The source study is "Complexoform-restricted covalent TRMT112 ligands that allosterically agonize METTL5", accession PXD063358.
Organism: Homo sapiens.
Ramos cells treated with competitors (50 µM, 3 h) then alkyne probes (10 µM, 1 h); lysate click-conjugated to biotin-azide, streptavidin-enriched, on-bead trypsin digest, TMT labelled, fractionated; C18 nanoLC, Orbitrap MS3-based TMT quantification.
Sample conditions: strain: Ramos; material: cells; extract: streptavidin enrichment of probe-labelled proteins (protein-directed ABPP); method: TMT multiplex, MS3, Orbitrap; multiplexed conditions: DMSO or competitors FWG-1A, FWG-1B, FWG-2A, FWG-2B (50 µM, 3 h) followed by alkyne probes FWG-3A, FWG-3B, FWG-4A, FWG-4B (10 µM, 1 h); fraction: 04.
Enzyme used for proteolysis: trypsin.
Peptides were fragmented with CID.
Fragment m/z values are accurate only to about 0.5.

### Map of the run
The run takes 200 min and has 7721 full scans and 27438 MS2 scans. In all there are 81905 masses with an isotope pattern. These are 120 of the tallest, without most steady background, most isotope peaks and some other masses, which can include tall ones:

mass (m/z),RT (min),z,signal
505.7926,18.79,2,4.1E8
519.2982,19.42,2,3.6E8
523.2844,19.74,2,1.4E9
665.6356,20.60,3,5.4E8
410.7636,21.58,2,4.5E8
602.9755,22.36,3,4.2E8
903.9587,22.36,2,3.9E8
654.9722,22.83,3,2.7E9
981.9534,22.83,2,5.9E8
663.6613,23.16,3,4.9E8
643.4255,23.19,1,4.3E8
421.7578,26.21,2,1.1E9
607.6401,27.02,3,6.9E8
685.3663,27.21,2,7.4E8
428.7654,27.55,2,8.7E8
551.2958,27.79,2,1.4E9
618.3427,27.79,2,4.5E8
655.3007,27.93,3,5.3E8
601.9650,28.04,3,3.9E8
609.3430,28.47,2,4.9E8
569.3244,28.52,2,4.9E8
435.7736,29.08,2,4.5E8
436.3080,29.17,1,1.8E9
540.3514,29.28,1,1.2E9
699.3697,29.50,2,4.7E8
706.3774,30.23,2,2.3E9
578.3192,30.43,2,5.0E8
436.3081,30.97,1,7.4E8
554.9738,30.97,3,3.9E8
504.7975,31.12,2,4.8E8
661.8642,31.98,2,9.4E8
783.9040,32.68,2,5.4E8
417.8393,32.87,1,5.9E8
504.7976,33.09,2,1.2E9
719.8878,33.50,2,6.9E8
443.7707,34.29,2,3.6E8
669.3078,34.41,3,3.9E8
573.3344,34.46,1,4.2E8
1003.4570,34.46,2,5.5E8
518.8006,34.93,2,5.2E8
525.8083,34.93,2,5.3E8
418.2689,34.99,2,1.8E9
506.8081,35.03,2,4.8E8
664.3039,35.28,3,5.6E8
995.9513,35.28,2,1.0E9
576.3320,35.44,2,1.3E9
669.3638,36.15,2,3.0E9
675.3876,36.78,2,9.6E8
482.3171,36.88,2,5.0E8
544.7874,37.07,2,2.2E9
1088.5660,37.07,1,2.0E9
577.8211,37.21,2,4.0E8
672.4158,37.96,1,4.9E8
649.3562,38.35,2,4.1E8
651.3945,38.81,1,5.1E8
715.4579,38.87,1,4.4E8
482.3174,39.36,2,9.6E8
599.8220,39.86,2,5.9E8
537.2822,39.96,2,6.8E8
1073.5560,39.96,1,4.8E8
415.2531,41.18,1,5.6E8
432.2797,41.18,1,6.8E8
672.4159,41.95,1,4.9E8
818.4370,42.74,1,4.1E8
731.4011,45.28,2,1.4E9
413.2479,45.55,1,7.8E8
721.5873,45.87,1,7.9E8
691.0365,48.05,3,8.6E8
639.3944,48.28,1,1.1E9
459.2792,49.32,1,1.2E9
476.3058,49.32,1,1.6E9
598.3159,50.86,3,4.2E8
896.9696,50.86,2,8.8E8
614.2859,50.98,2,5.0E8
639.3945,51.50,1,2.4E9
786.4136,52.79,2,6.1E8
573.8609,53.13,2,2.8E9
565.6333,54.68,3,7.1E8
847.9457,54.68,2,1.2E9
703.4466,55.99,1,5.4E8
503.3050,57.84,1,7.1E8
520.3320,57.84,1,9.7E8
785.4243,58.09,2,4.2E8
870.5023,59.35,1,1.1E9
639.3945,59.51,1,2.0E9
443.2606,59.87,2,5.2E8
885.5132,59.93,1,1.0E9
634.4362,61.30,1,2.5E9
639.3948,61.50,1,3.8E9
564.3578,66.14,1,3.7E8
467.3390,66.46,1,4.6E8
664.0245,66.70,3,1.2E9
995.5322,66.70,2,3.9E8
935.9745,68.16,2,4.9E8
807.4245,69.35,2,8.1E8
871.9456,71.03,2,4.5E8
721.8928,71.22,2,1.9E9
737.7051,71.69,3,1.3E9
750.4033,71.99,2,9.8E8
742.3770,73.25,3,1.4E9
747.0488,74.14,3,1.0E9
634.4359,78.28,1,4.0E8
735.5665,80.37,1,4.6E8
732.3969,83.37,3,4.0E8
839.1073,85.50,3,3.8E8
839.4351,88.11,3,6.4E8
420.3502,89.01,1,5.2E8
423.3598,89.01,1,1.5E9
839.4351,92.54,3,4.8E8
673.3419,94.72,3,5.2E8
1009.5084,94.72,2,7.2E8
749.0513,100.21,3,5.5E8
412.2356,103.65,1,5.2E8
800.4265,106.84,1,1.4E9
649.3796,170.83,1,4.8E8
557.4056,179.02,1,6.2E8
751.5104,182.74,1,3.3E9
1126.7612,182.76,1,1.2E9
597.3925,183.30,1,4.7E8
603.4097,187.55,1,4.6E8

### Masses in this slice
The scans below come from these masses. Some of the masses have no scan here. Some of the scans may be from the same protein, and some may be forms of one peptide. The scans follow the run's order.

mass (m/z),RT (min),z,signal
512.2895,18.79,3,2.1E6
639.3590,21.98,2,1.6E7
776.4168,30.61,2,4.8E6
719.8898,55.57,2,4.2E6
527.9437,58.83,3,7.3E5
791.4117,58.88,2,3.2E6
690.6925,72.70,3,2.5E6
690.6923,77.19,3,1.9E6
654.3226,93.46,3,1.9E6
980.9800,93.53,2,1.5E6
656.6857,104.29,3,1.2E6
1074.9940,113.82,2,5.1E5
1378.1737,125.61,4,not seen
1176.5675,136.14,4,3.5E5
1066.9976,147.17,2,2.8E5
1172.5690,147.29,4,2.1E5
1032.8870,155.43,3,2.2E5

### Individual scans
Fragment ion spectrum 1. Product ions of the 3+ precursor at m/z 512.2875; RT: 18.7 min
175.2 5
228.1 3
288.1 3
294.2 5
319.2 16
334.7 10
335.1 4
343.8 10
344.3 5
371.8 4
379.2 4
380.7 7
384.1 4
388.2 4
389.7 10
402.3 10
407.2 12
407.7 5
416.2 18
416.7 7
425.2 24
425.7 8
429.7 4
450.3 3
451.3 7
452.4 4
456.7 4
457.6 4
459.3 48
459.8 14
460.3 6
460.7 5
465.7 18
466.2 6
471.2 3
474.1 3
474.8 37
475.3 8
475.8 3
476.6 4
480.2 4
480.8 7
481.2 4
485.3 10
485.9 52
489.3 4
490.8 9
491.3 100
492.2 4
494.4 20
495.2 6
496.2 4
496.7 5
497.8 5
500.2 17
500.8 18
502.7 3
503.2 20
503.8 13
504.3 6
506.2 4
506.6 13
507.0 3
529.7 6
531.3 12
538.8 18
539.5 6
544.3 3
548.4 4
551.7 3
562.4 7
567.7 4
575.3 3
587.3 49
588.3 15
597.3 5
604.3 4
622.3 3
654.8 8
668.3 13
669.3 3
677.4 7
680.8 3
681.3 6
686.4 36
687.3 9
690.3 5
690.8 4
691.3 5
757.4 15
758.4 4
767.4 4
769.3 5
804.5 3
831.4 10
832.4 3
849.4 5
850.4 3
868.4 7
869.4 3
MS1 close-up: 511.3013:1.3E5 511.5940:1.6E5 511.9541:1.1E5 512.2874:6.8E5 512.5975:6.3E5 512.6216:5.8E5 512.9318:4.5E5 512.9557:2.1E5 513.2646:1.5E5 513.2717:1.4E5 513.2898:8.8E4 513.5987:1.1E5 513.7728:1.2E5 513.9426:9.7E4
Candidate: EK[+304.2071]DTAVQGNIR [high]
Matched peaks: {"175.2": "y1 +R", "288.1": "y2 +I", "402.3": "y3 +N", "459.3": "y4 +G", "587.3": "y5 +Q", "686.4": "y6 +V", "343.8": "y6(2+)", "757.4": "y7 +A", "562.4": "b2 +EK[+304.2071]", "677.4": "b3 +D", "389.7": "b4(2+) +T", "849.4": "b5 +A", "425.2": "b5(2+)", "474.8": "b6(2+) +V", "538.8": "b7(2+) +Q", "831.4": "b5-H2O", "416.2": "b5-H2O(2+)", "465.7": "b6-H2O(2+)", "506.6": "precursor-H2O(3+)", "588.3": "y5 iso1", "687.3": "y6 iso1", "758.4": "y7 iso1", "832.4": "b5-H2O iso1", "850.4": "b5 iso1"}

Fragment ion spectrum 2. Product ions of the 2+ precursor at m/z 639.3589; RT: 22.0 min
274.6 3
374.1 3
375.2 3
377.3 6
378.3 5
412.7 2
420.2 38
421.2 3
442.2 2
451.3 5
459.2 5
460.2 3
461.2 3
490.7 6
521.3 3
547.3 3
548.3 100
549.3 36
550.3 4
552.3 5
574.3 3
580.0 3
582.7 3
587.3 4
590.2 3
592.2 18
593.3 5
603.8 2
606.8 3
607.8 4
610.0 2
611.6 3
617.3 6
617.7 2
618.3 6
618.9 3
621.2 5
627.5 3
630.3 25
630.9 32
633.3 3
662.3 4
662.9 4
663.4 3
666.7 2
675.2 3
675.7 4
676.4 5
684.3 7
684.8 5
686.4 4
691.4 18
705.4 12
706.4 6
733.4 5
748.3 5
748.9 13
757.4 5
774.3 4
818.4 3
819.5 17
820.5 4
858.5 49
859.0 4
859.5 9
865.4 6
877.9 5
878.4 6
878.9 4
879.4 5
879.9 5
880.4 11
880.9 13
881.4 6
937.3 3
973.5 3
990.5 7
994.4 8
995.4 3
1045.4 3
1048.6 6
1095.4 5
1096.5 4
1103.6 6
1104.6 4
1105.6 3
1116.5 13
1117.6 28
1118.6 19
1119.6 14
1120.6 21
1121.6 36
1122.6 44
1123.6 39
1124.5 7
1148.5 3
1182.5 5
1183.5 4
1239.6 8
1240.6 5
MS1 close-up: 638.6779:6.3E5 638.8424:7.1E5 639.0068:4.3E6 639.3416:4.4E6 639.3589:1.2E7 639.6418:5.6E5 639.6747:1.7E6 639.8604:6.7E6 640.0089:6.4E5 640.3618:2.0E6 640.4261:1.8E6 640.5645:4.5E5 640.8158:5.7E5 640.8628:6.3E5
Against scan 1, the neutral mass is about 257.14 Da lighter. Shared peaks include scan 1's y4, y5, y6 and y7. Moved by the same mass: scan 1's b3 to 420.2 (b1 here), b5 to 592.2 (b3 here).
Candidate: [+304.2071]-DTAVQGNIR [high]
Matched peaks: {"459.2": "y4", "587.3": "y5 +Q", "686.4": "y6 +V", "757.4": "y7 +A", "858.5": "y8 +T", "420.2": "b1 +[+304.2071]-D", "521.3": "b2 +T", "592.2": "b3 +A", "691.4": "b4 +V", "819.5": "b5 +Q", "990.5": "b7 +GN", "1103.6": "b8 +I", "442.2": "y4-NH3", "574.3": "b3-H2O", "973.5": "b7-NH3", "630.3": "precursor-H2O(2+)", "421.2": "b1 iso1", "593.3": "b3 iso1", "820.5": "b5 iso1", "1104.6": "b8 iso1"}

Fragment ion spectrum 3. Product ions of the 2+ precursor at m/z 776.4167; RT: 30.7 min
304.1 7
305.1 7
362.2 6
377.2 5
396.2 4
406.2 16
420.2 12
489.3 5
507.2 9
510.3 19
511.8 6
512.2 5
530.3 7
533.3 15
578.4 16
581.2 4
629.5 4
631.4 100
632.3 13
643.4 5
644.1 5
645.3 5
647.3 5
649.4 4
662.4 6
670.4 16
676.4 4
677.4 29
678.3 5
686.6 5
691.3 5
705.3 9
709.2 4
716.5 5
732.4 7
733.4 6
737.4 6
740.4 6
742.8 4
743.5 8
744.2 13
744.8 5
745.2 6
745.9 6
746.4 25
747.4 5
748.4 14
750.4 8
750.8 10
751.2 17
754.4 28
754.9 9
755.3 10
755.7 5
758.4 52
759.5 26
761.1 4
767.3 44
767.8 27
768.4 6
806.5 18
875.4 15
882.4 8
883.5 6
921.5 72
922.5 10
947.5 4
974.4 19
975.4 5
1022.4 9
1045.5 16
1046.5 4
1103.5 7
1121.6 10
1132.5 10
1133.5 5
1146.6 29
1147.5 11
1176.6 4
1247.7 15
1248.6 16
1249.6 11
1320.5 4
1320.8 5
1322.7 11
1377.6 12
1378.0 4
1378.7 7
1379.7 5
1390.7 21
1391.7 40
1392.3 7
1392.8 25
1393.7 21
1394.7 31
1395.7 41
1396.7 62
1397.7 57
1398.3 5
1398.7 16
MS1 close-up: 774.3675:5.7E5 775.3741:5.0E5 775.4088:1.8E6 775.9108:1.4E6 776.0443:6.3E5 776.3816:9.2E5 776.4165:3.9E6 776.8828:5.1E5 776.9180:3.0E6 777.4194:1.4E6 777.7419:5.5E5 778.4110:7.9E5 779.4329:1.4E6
Candidate: [+304.2071]-TTAVEDTVQAGR [high]
Matched peaks: {"530.3": "y5", "631.4": "y6 +T", "746.4": "y7 +D", "875.4": "y8 +E", "974.4": "y9 +V", "1045.5": "y10 +A", "1146.6": "y11 +T", "406.2": "b1 +[+304.2071]-T", "507.2": "b2 +T", "578.4": "b3 +A", "677.4": "b4 +V", "806.5": "b5 +E", "921.5": "b6 +D", "1022.4": "b7 +T", "1121.6": "b8 +V", "1320.8": "b10 +QA", "1377.6": "b11 +G", "512.2": "y5-H2O", "489.3": "b2-H2O", "1103.5": "b8-H2O", "649.4": "a4", "767.3": "precursor-H2O(2+)", "632.3": "y6 iso1", "678.3": "b4 iso1", "747.4": "y7 iso1", "922.5": "b6 iso1", "975.4": "y9 iso1", "1046.5": "y10 iso1", "1147.5": "y11 iso1"}

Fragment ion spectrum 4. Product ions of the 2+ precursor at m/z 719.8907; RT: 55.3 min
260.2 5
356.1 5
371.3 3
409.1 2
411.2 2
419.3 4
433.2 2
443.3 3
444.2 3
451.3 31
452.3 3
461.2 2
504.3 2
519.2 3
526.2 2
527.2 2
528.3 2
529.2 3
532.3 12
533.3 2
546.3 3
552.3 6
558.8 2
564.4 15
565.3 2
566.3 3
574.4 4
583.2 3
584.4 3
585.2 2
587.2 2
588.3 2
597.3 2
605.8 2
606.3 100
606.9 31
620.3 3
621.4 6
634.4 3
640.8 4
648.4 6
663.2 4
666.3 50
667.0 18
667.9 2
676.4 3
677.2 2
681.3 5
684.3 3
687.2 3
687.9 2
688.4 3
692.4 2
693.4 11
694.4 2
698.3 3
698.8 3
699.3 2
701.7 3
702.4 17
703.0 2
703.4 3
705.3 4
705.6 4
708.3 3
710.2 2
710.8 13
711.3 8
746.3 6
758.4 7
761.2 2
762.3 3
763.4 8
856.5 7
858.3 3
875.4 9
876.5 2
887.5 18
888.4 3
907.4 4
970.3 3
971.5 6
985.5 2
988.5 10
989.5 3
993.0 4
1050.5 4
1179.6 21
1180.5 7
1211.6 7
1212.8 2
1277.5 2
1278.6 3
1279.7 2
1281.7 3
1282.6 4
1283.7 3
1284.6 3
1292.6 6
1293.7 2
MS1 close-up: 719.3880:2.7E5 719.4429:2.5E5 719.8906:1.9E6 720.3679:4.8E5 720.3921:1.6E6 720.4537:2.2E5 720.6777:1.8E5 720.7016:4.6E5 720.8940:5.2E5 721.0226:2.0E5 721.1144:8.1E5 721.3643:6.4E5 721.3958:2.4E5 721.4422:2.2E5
Candidate: NLPEEYELK[+304.2071] [high]
Matched peaks: {"451.3": "y1 +K[+304.2071]", "564.4": "y2 +L", "693.4": "y3 +E", "856.5": "y4 +Y", "985.5": "y5 +E", "1211.6": "y7 +PE", "606.3": "y7(2+)", "583.2": "b5", "746.3": "b6 +Y", "875.4": "b7 +E", "988.5": "b8 +L", "676.4": "y3-NH3", "566.3": "b5-NH3", "858.3": "b7-NH3", "971.5": "b8-NH3", "710.8": "precursor-H2O(2+)", "452.3": "y1 iso1", "694.4": "y3 iso1", "876.5": "b7 iso1", "989.5": "b8 iso1", "1212.8": "y7 iso1"}

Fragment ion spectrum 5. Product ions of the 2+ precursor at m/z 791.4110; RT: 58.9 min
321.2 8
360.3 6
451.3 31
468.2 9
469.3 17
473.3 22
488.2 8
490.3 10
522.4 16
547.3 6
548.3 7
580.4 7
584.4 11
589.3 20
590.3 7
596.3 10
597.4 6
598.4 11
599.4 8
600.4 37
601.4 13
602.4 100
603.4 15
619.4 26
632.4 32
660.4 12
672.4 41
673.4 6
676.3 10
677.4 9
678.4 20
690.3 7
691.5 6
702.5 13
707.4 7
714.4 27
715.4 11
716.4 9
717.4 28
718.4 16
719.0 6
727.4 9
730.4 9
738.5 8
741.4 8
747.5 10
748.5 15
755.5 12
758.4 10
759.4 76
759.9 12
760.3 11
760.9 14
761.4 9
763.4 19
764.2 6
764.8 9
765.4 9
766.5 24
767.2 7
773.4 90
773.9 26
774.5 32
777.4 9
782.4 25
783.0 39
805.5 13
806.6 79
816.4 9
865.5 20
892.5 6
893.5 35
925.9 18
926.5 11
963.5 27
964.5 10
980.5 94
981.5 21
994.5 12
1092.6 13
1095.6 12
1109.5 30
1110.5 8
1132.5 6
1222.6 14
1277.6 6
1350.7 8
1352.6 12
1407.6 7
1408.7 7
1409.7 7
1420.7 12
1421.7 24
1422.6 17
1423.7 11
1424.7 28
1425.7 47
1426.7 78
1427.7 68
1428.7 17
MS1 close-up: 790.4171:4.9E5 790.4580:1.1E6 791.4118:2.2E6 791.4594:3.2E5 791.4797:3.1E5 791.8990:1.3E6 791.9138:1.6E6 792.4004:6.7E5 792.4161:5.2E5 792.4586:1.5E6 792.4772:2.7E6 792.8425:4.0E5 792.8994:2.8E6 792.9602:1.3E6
Candidate: [+304.2071]-GQEFVDEIQGR [high]
Matched peaks: {"360.3": "y3 +QGR", "602.4": "y5 +EI", "717.4": "y6 +D", "816.4": "y7 +V", "963.5": "y8 +F", "1092.6": "y9 +E", "490.3": "b2 +[+304.2071]-GQ", "619.4": "b3 +E", "766.5": "b4 +F", "865.5": "b5 +V", "980.5": "b6 +D", "1109.5": "b7 +E", "1222.6": "b8 +I", "1350.7": "b9 +Q", "1407.6": "b10 +G", "584.4": "y5-H2O", "748.5": "b4-H2O", "738.5": "a4", "473.3": "b2-NH3 or y4", "782.4": "precursor-H2O(2+)", "603.4": "y5 iso1", "718.4": "y6 iso1", "964.5": "y8 iso1", "981.5": "b6 iso1", "1110.5": "b7 iso1", "1408.7": "b10 iso1"}

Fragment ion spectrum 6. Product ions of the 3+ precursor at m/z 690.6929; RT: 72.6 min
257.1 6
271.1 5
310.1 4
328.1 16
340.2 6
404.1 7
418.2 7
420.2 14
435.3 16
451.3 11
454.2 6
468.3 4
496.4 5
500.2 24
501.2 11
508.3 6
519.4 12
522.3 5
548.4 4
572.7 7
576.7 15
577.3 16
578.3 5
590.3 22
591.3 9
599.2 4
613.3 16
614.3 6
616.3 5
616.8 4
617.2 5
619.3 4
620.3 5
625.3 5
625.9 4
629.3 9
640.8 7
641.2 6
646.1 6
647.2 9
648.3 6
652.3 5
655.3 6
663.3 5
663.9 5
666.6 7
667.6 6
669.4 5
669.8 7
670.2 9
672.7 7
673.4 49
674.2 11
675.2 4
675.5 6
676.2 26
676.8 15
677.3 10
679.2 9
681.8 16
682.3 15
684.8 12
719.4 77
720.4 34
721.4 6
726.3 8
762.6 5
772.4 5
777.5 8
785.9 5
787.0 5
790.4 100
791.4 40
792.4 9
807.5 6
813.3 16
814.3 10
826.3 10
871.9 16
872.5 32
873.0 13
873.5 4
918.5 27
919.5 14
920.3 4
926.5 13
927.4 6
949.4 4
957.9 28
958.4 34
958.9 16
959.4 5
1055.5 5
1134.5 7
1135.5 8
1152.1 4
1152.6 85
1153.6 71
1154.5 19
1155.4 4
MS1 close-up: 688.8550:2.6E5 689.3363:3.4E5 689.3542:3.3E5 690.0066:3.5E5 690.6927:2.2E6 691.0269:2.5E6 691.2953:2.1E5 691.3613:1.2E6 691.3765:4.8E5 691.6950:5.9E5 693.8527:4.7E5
Candidate: DVAEAK[+304.2071]PELSLLGDGDH [high]
Matched peaks: {"271.1": "y2 +DH", "328.1": "y3 +G", "500.2": "y5 +GD", "613.3": "y6 +L", "726.3": "y7 +L", "813.3": "y8 +S", "926.5": "y9 +L", "1055.5": "y10 +E", "1152.6": "y11 +P", "577.3": "y11(2+)", "918.5": "b6", "629.3": "b9(2+) +PEL", "673.4": "b10(2+) +S", "785.9": "b12(2+) +LL", "872.5": "b14(2+) +GD", "958.4": "b16(2+) +GD", "310.1": "y3-H2O", "519.4": "y10-H2O(2+)", "684.8": "precursor-H2O(3+)", "614.3": "y6 iso1", "814.3": "y8 iso1", "919.5": "b6 iso1", "927.4": "y9 iso1", "1153.6": "y11 iso1"}

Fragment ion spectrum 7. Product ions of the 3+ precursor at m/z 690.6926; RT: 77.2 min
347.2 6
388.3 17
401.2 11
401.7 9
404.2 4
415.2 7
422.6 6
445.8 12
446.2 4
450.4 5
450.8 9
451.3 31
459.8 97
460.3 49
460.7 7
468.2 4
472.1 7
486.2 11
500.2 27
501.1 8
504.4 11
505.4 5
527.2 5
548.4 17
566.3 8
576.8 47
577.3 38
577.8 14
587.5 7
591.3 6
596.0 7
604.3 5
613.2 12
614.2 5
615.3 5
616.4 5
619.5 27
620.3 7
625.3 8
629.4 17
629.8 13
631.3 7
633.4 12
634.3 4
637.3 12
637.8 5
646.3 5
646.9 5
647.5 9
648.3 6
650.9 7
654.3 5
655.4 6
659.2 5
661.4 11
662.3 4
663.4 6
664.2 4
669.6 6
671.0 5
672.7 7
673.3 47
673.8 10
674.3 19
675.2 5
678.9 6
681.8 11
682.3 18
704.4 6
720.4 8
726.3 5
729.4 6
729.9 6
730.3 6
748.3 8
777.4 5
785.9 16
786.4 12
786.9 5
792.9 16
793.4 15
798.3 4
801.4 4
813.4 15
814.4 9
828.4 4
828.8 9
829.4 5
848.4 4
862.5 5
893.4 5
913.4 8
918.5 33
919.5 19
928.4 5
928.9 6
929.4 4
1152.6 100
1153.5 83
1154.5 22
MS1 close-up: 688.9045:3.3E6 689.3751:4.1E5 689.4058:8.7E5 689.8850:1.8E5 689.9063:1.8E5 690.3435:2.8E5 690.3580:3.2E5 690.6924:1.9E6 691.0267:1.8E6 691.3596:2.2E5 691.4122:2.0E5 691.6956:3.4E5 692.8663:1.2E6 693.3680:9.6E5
Same precursor as scan 6, but 5 min later. Recurring here: that scan's b10(2+), b12(2+), y5, y6, y7, y8, y11 and y11(2+).
Candidate: DVAEAK[+304.2071]PELSLLGDGDH [high]
Matched peaks: {"500.2": "y5", "613.2": "y6 +L", "726.3": "y7 +L", "813.4": "y8 +S", "1152.6": "y11 +PEL", "576.8": "y11(2+)", "792.9": "y12(2+) +K[+304.2071]", "828.8": "y13(2+) +A", "619.5": "y15(3+) +AE", "415.2": "b4", "486.2": "b5 +A", "918.5": "b6 +K[+304.2071]", "459.8": "b6(2+)", "629.4": "b9(2+) +PEL", "673.3": "b10(2+) +S", "785.9": "b12(2+) +LL", "468.2": "b5-H2O", "501.1": "y5 iso1", "614.2": "y6 iso1", "919.5": "b6 iso1", "1153.5": "y11 iso1"}

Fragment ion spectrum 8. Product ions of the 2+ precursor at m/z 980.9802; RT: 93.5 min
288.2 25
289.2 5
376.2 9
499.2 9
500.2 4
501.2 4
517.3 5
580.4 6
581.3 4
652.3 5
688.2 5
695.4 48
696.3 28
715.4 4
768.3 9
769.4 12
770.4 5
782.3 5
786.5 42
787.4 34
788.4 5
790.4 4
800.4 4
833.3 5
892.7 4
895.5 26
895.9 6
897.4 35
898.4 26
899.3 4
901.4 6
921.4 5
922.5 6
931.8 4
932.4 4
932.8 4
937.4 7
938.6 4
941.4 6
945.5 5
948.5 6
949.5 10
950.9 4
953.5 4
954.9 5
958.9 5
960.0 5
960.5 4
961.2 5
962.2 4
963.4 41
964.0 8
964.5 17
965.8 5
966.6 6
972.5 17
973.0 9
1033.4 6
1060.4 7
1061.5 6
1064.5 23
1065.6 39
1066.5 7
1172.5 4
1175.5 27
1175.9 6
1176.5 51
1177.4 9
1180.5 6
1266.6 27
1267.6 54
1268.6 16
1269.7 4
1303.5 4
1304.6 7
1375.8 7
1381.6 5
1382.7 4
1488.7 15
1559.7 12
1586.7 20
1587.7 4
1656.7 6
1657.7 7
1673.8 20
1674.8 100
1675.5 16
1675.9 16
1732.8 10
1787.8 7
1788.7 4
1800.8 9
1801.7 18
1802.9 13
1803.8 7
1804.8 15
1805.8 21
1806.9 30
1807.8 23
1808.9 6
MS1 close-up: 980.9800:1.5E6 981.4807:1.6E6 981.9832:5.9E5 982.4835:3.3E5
Candidate: [+304.2071]-AGFDSDYDQALADIR [high]
Matched peaks: {"288.2": "y2 +IR", "786.5": "y7", "901.4": "y8 +D", "1064.5": "y9 +Y", "1266.6": "y11 +SD", "1381.6": "y12 +D", "376.2": "b1 +[+304.2071]-A", "580.4": "b3 +GF", "695.4": "b4 +D", "782.3": "b5 +S", "897.4": "b6 +D", "1060.4": "b7 +Y", "1175.5": "b8 +D", "1303.5": "b9 +Q", "1673.8": "b13", "769.4": "y7-NH3", "1656.7": "b13-NH3", "973.0": "precursor-NH3(2+)", "696.3": "b4 iso1", "770.4": "y7-NH3 iso1", "898.4": "b6 iso1", "1061.5": "b7 iso1", "1382.7": "y12 iso1", "1657.7": "b13-NH3 iso1"}

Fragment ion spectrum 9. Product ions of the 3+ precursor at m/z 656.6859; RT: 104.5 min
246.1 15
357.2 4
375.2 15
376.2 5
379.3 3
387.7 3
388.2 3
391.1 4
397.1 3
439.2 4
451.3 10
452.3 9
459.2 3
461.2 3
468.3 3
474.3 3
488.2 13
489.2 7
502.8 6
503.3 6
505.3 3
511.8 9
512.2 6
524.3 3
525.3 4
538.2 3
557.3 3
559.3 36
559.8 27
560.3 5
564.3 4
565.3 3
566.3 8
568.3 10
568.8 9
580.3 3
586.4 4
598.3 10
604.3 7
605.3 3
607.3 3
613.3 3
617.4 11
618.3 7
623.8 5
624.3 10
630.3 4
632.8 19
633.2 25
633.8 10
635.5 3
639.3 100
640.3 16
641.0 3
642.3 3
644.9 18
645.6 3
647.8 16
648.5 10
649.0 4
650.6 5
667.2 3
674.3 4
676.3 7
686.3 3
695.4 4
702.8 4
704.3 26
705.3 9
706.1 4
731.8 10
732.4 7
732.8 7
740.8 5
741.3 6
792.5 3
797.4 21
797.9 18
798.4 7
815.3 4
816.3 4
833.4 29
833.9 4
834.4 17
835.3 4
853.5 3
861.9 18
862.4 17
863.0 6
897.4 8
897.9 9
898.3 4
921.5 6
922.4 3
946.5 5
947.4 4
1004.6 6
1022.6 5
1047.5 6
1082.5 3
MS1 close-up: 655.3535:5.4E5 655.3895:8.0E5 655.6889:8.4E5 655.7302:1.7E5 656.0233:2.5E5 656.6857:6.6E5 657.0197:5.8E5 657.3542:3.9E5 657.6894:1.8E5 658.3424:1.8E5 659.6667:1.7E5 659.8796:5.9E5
Candidate: [+304.2071]-LSVSTETLESELEAR [high]
Matched peaks: {"246.1": "y2 +AR", "375.2": "y3 +E", "488.2": "y4 +L", "617.4": "y5 +E", "704.3": "y6 +S", "833.4": "y7 +E", "946.5": "y8 +L", "1047.5": "y9 +T", "524.3": "y9(2+)", "639.3": "y11(2+) +TE", "505.3": "b2 +[+304.2071]-LS", "604.3": "b3 +V", "792.5": "b5 +ST", "921.5": "b6 +E", "1022.6": "b7 +T", "511.8": "b7(2+)", "568.3": "b8(2+) +L", "633.2": "b9(2+) +E", "797.4": "b12(2+) +SEL", "861.9": "b13(2+) +E", "897.9": "b14(2+) +A", "357.2": "y3-H2O", "586.4": "b3-H2O", "559.3": "b8-H2O(2+)", "376.2": "y3 iso1", "605.3": "b3 iso1", "705.3": "y6 iso1", "922.4": "b6 iso1"}

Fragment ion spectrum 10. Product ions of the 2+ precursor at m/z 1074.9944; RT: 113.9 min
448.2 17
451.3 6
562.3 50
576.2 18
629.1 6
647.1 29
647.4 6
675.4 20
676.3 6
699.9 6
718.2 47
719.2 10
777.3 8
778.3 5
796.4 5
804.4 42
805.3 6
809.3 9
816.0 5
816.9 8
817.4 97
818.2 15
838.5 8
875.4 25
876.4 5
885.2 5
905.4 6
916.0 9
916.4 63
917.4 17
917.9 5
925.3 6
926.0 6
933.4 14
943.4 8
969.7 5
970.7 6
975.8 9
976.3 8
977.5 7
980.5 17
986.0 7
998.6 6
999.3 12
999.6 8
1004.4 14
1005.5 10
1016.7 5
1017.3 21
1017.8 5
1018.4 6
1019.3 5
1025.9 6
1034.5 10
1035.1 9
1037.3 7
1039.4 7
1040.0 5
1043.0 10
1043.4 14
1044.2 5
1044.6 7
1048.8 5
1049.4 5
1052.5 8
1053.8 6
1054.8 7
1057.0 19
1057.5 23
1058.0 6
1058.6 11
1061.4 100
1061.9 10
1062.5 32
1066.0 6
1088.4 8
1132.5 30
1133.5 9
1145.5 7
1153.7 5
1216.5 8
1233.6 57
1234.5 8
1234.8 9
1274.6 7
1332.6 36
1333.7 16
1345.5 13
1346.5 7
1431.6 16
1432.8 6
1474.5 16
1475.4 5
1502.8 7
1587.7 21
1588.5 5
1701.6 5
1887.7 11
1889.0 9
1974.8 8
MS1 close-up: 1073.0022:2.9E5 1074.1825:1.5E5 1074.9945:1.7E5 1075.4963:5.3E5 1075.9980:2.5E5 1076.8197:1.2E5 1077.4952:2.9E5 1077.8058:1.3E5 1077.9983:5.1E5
Candidate: [+42.0106]-M[+15.9949]EEAGAAVVTAGEAELNWSR [high]
Matched peaks: {"562.3": "y4", "675.4": "y5 +L", "804.4": "y6 +E", "875.4": "y7 +A", "1004.4": "y8 +E", "1061.4": "y9 +G", "1132.5": "y10 +A", "1233.6": "y11 +T", "1332.6": "y12 +V", "1431.6": "y13 +V", "1502.8": "y14 +A", "816.0": "y16(2+) +GA", "916.0": "y18(2+) +EA", "980.5": "y19(2+) +E", "576.2": "b5", "647.1": "b6 +A", "718.2": "b7 +A", "817.4": "b8 +V", "916.4": "b9 +V", "1017.3": "b10 +T", "1088.4": "b11 +A", "1145.5": "b12 +G", "1274.6": "b13 +E", "1345.5": "b14 +A", "1474.5": "b15 +E", "1587.7": "b16 +L", "1701.6": "b17 +N", "1887.7": "b18 +W", "1974.8": "b19 +S", "1216.5": "y11-NH3", "448.2": "y3 or b3", "1066.0": "precursor-H2O(2+)", "676.3": "y5 iso1", "719.2": "b7 iso1", "805.3": "y6 iso1", "818.2": "b8 iso1", "876.4": "y7 iso1", "917.4": "b9 iso1", "1005.5": "y8 iso1", "1133.5": "y10 iso1", "1234.5": "y11 iso1", "1333.7": "y12 iso1", "1346.5": "b14 iso1", "1432.8": "y13 iso1", "1475.4": "b15 iso1"}

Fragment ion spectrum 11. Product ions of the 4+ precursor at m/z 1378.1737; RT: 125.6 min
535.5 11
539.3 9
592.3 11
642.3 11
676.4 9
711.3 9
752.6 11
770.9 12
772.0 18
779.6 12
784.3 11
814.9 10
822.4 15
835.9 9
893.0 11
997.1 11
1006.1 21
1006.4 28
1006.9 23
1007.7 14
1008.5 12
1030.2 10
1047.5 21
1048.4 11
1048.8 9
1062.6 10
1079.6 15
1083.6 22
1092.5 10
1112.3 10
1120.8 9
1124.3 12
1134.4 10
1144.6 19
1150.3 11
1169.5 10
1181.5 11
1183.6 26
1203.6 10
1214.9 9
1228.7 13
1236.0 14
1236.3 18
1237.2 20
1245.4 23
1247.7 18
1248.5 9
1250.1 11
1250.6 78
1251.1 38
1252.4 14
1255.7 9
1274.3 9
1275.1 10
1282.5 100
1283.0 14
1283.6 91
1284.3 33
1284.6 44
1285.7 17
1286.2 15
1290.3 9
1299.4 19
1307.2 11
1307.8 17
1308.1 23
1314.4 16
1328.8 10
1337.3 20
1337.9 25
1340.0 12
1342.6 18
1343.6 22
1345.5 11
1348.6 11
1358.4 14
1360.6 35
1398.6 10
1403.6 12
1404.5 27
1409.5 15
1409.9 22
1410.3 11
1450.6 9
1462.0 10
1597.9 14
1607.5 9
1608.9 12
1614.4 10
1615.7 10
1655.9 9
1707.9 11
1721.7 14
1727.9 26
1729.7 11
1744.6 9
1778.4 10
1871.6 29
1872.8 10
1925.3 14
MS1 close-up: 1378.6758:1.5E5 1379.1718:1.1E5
Candidate: [+304.2071]-SESGEEM[+15.9949]LVPFQDTPVEVEQNTELPDYLPEDESPTK[+304.2071]EQDK[+304.2071] with an M+2 precursor [very low] or [+304.2071]-SESGEEM[+15.9949]LVPFQDTPVEVEQN[+0.9840]TELPDYLPEDESPTK[+304.2071]EQDK[+304.2071] with an M+1 precursor [very low] or [+304.2071]-SESGEEM[+15.9949]LVPFQ[+0.9840]DTPVEVEQNTELPDYLPEDESPTK[+304.2071]EQDK[+304.2071] with an M+1 precursor [very low] or [+304.2071]-SESGEEM[+15.9949]LVPFQDTPVEVEQ[+0.9840]NTELPDYLPEDESPTK[+304.2071]EQDK[+304.2071] with an M+1 precursor [very low]
Deamidation and a 13C precursor both add about 1 Da.
Matched peaks, assuming the first: {"1255.7": "y5", "1250.6": "y16(2+)", "1607.5": "y22(2+)", "1721.7": "y24(2+) +EV", "1183.6": "b8", "1282.5": "b9 +V", "676.4": "y3-H2O"}

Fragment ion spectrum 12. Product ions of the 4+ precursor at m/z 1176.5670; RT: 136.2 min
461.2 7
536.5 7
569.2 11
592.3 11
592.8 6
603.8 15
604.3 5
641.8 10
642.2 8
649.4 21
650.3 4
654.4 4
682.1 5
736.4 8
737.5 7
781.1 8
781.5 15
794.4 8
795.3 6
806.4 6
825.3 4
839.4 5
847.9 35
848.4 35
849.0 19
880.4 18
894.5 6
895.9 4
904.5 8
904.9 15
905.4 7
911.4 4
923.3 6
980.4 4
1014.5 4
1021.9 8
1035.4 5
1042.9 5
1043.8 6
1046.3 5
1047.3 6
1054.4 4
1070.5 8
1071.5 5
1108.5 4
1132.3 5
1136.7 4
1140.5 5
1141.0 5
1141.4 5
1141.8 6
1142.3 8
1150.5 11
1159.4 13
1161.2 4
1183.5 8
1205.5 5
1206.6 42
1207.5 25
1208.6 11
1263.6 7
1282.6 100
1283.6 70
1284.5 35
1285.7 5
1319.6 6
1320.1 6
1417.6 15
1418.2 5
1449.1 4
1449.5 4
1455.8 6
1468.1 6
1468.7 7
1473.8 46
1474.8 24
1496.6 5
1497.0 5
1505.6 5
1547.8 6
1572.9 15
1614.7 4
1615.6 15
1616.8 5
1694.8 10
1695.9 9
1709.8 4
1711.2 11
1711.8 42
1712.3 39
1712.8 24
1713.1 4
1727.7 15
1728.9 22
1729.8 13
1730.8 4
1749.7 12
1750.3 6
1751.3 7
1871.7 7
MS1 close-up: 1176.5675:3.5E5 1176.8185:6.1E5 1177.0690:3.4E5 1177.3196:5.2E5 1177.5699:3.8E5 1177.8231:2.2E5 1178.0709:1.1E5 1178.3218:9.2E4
Candidate: [+304.2071]-SESGEEM[+15.9949]LVPFQDTPVEVEQNTELPDYLPEDESPTK[+304.2071] [fairly high]
Matched peaks: {"649.4": "y3 +PTK[+304.2071]", "736.4": "y4 +S", "980.4": "y6 +DE", "1206.6": "y8 +PE", "603.8": "y8(2+)", "1694.8": "y12", "847.9": "y12(2+)", "904.9": "y13(2+) +L", "1417.6": "y22(2+)", "1711.8": "y27(2+)", "794.4": "b5", "923.3": "b6 +E", "1070.5": "b7 +M[+15.9949]", "1183.5": "b8 +L", "592.3": "b8(2+)", "1282.6": "b9 +V", "641.8": "b9(2+)", "1749.7": "b28(2+)", "650.3": "y3 iso1", "1071.5": "b7 iso1", "1207.5": "y8 iso1", "1283.6": "b9 iso1", "1695.9": "y12 iso1"}

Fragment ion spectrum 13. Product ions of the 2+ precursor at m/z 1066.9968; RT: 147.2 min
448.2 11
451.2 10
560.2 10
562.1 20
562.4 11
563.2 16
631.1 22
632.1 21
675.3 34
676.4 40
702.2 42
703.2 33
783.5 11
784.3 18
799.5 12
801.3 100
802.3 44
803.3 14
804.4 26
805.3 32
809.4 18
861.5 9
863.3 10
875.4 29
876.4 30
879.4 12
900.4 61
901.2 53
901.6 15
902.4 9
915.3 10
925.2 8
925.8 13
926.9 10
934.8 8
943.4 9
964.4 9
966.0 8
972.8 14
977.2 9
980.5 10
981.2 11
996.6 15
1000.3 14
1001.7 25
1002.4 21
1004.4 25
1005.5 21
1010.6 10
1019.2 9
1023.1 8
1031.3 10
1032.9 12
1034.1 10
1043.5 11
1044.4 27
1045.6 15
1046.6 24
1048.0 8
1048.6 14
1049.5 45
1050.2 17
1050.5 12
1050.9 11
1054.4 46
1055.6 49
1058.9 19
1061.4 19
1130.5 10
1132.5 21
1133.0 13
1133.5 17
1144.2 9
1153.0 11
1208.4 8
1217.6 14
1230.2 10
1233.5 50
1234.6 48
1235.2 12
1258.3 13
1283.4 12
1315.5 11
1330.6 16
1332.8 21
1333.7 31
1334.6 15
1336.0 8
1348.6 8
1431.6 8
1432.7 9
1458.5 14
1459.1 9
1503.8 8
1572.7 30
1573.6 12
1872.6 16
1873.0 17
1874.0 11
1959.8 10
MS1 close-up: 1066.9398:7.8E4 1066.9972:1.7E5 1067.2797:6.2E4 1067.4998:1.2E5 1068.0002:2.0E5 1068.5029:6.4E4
Relative to scan 10, the neutral mass is about 16.00 Da lighter. Recurring here: scan 10's y7, y8, y9, y10, y11, y12, y13 and y19(2+). Shifted by that mass: scan 10's b5 to 560.2, b6 to 631.1, b7 to 702.2, b8 to 801.3, b9 to 900.4.
Candidate: [+42.0106]-MEEAGAAVVTAGEAELNWSR [high]
Matched peaks: {"448.2": "y3 +WSR", "562.1": "y4 +N", "675.3": "y5 +L", "804.4": "y6 +E", "875.4": "y7 +A", "1004.4": "y8 +E", "1061.4": "y9 +G", "1132.5": "y10 +A", "1233.5": "y11 +T", "1332.8": "y12 +V", "1431.6": "y13 +V", "1959.8": "y19", "980.5": "y19(2+)", "560.2": "b5", "631.1": "b6 +A", "702.2": "b7 +A", "801.3": "b8 +V", "900.4": "b9 +V", "1458.5": "b15", "1054.4": "b11-H2O", "1044.4": "y9-NH3 or a11", "802.3": "b8 iso1", "1234.6": "y11 iso1", "1432.7": "y13 iso1"}

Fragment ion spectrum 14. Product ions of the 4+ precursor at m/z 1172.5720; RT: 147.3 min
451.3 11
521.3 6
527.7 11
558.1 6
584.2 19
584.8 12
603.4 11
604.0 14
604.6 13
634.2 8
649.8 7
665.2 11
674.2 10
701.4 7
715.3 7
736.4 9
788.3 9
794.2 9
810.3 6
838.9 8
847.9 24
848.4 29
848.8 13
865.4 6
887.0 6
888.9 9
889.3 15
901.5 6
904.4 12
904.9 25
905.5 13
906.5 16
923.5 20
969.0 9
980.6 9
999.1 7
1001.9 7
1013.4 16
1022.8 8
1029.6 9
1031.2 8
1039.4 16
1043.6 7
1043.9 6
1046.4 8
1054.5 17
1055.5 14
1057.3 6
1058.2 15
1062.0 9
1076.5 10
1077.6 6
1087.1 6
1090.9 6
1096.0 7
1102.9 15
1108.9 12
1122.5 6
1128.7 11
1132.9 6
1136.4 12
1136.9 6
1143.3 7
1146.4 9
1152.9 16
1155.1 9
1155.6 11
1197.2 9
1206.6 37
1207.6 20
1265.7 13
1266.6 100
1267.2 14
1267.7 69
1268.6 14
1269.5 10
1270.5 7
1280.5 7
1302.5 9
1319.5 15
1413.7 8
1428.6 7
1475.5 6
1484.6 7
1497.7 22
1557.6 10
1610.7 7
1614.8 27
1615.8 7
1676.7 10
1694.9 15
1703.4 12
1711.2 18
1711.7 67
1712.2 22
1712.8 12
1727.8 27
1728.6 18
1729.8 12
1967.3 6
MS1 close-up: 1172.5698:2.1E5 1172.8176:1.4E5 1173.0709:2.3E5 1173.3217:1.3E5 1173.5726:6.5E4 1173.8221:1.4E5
Against scan 12, this peptide measures about 15.98 Da lighter. Shared peaks include that scan's b6, y4, y6, y8, y8(2+), y12, y12(2+) and y27(2+). Shifted by that mass: that scan's b7 to 1054.5, b9 to 1266.6.
Candidate: [+304.2071]-SESGEEMLVPFQDTPVEVEQNTELPDYLPEDESPTK[+304.2071] [fairly high]
Matched peaks: {"451.3": "y1 +K[+304.2071]", "736.4": "y4 +SPT", "980.6": "y6 +DE", "1206.6": "y8 +PE", "604.0": "y8(2+)", "1694.9": "y12", "847.9": "y12(2+)", "969.0": "y14(2+) +EL", "1711.7": "y27(2+)", "521.3": "b2 +[+304.2071]-SE", "923.5": "b6", "1054.5": "b7 +M", "1266.6": "b9 +LV", "905.5": "b6-H2O", "1319.5": "y20(2+) or y9", "1055.5": "b7 iso1", "1207.6": "y8 iso1"}

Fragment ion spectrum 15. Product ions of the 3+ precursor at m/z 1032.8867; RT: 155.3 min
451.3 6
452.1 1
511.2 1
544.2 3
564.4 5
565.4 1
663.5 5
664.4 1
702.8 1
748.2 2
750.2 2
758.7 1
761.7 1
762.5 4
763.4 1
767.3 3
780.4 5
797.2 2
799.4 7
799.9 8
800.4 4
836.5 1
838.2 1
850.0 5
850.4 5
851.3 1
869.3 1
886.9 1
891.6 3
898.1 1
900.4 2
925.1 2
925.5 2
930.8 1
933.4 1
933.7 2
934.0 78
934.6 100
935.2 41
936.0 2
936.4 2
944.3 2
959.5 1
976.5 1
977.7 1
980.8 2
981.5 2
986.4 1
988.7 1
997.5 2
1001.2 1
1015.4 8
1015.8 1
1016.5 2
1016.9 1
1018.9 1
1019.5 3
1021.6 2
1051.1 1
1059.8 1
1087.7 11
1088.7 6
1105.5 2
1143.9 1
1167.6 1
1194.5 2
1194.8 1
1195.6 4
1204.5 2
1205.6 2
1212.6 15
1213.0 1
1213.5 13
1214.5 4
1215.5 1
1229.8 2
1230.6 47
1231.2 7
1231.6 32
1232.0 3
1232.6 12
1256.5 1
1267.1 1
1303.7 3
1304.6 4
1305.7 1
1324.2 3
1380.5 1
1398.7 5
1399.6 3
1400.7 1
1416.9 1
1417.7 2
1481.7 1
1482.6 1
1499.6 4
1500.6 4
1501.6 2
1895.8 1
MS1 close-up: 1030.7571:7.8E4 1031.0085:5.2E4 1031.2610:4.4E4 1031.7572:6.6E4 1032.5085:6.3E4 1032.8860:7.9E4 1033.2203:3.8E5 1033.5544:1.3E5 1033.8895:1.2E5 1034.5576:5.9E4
Candidate: TFITSDFM[+15.9949]TGIPATPGNEIPVEVVLK[+304.2071] [fairly high]
Matched peaks: {"451.3": "y1 +K[+304.2071]", "564.4": "y2 +L", "663.5": "y3 +V", "762.5": "y4 +V", "891.6": "y5 +E", "1087.7": "y7 +PV", "850.0": "y13(2+)", "934.0": "y15(2+) +PA", "1230.6": "b11", "1398.7": "b13 +PA", "1499.6": "b14 +T", "1212.6": "b11-H2O", "565.4": "y2 iso1", "664.4": "y3 iso1", "763.4": "y4 iso1", "1088.7": "y7 iso1", "1399.6": "b13 iso1", "1500.6": "b14 iso1"}

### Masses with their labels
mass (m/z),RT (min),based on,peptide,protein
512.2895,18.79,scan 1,EK[+304.2071]DTAVQGNIR,PEF1
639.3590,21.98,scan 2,[+304.2071]-DTAVQGNIR,PEF1
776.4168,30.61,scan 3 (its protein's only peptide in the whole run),[+304.2071]-TTAVEDTVQAGR,STIL (rests on one peptide)
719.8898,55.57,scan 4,NLPEEYELK[+304.2071],MSH6
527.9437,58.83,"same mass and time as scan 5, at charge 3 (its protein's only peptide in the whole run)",[+304.2071]-GQEFVDEIQGR,BIRC2 (rests on one peptide)
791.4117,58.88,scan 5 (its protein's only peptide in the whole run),[+304.2071]-GQEFVDEIQGR,BIRC2 (rests on one peptide)
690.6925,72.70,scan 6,DVAEAK[+304.2071]PELSLLGDGDH,IAH1
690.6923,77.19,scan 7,DVAEAK[+304.2071]PELSLLGDGDH,IAH1
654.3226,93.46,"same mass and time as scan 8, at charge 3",[+304.2071]-AGFDSDYDQALADIR,MSH6
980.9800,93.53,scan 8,[+304.2071]-AGFDSDYDQALADIR,MSH6
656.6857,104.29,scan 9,[+304.2071]-LSVSTETLESELEAR,LRRC58
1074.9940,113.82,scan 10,[+42.0106]-M[+15.9949]EEAGAAVVTAGEAELNWSR,LRRC58
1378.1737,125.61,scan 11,[+304.2071]-SESGEEM[+15.9949]LVPFQDTPVEVEQNTELPDYLPEDESPTK[+304.2071]EQDK[+304.2071] with an M+2 precursor (uncertain),ARMC1
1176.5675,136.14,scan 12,[+304.2071]-SESGEEM[+15.9949]LVPFQDTPVEVEQNTELPDYLPEDESPTK[+304.2071],ARMC1
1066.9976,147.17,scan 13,[+42.0106]-MEEAGAAVVTAGEAELNWSR,LRRC58
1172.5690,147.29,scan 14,[+304.2071]-SESGEEMLVPFQDTPVEVEQNTELPDYLPEDESPTK[+304.2071],ARMC1
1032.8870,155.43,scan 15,TFITSDFM[+15.9949]TGIPATPGNEIPVEVVLK[+304.2071],GMPS

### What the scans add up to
- Scans 1 and 2: 2 peptides of Peflin (PEF1, Q9UBV8). These scans cover residues 259-269 of its 284 residues.
- Scans 4 and 8: 2 peptides of DNA mismatch repair protein Msh6 (MSH6, P52701). These scans cover residues 931-945 and 989-997 of its 1360 residues.
- Scans 9, 10 and 13: 2 peptides of Leucine-rich repeat-containing protein 58 (LRRC58, Q96CX6). These scans cover residues 1-35 of its 371 residues.
- Scans 11, 12 and 14: 2 peptides of Armadillo repeat-containing protein 1 (ARMC1, Q9NVT9). These scans cover residues 214-253 of its 282 residues.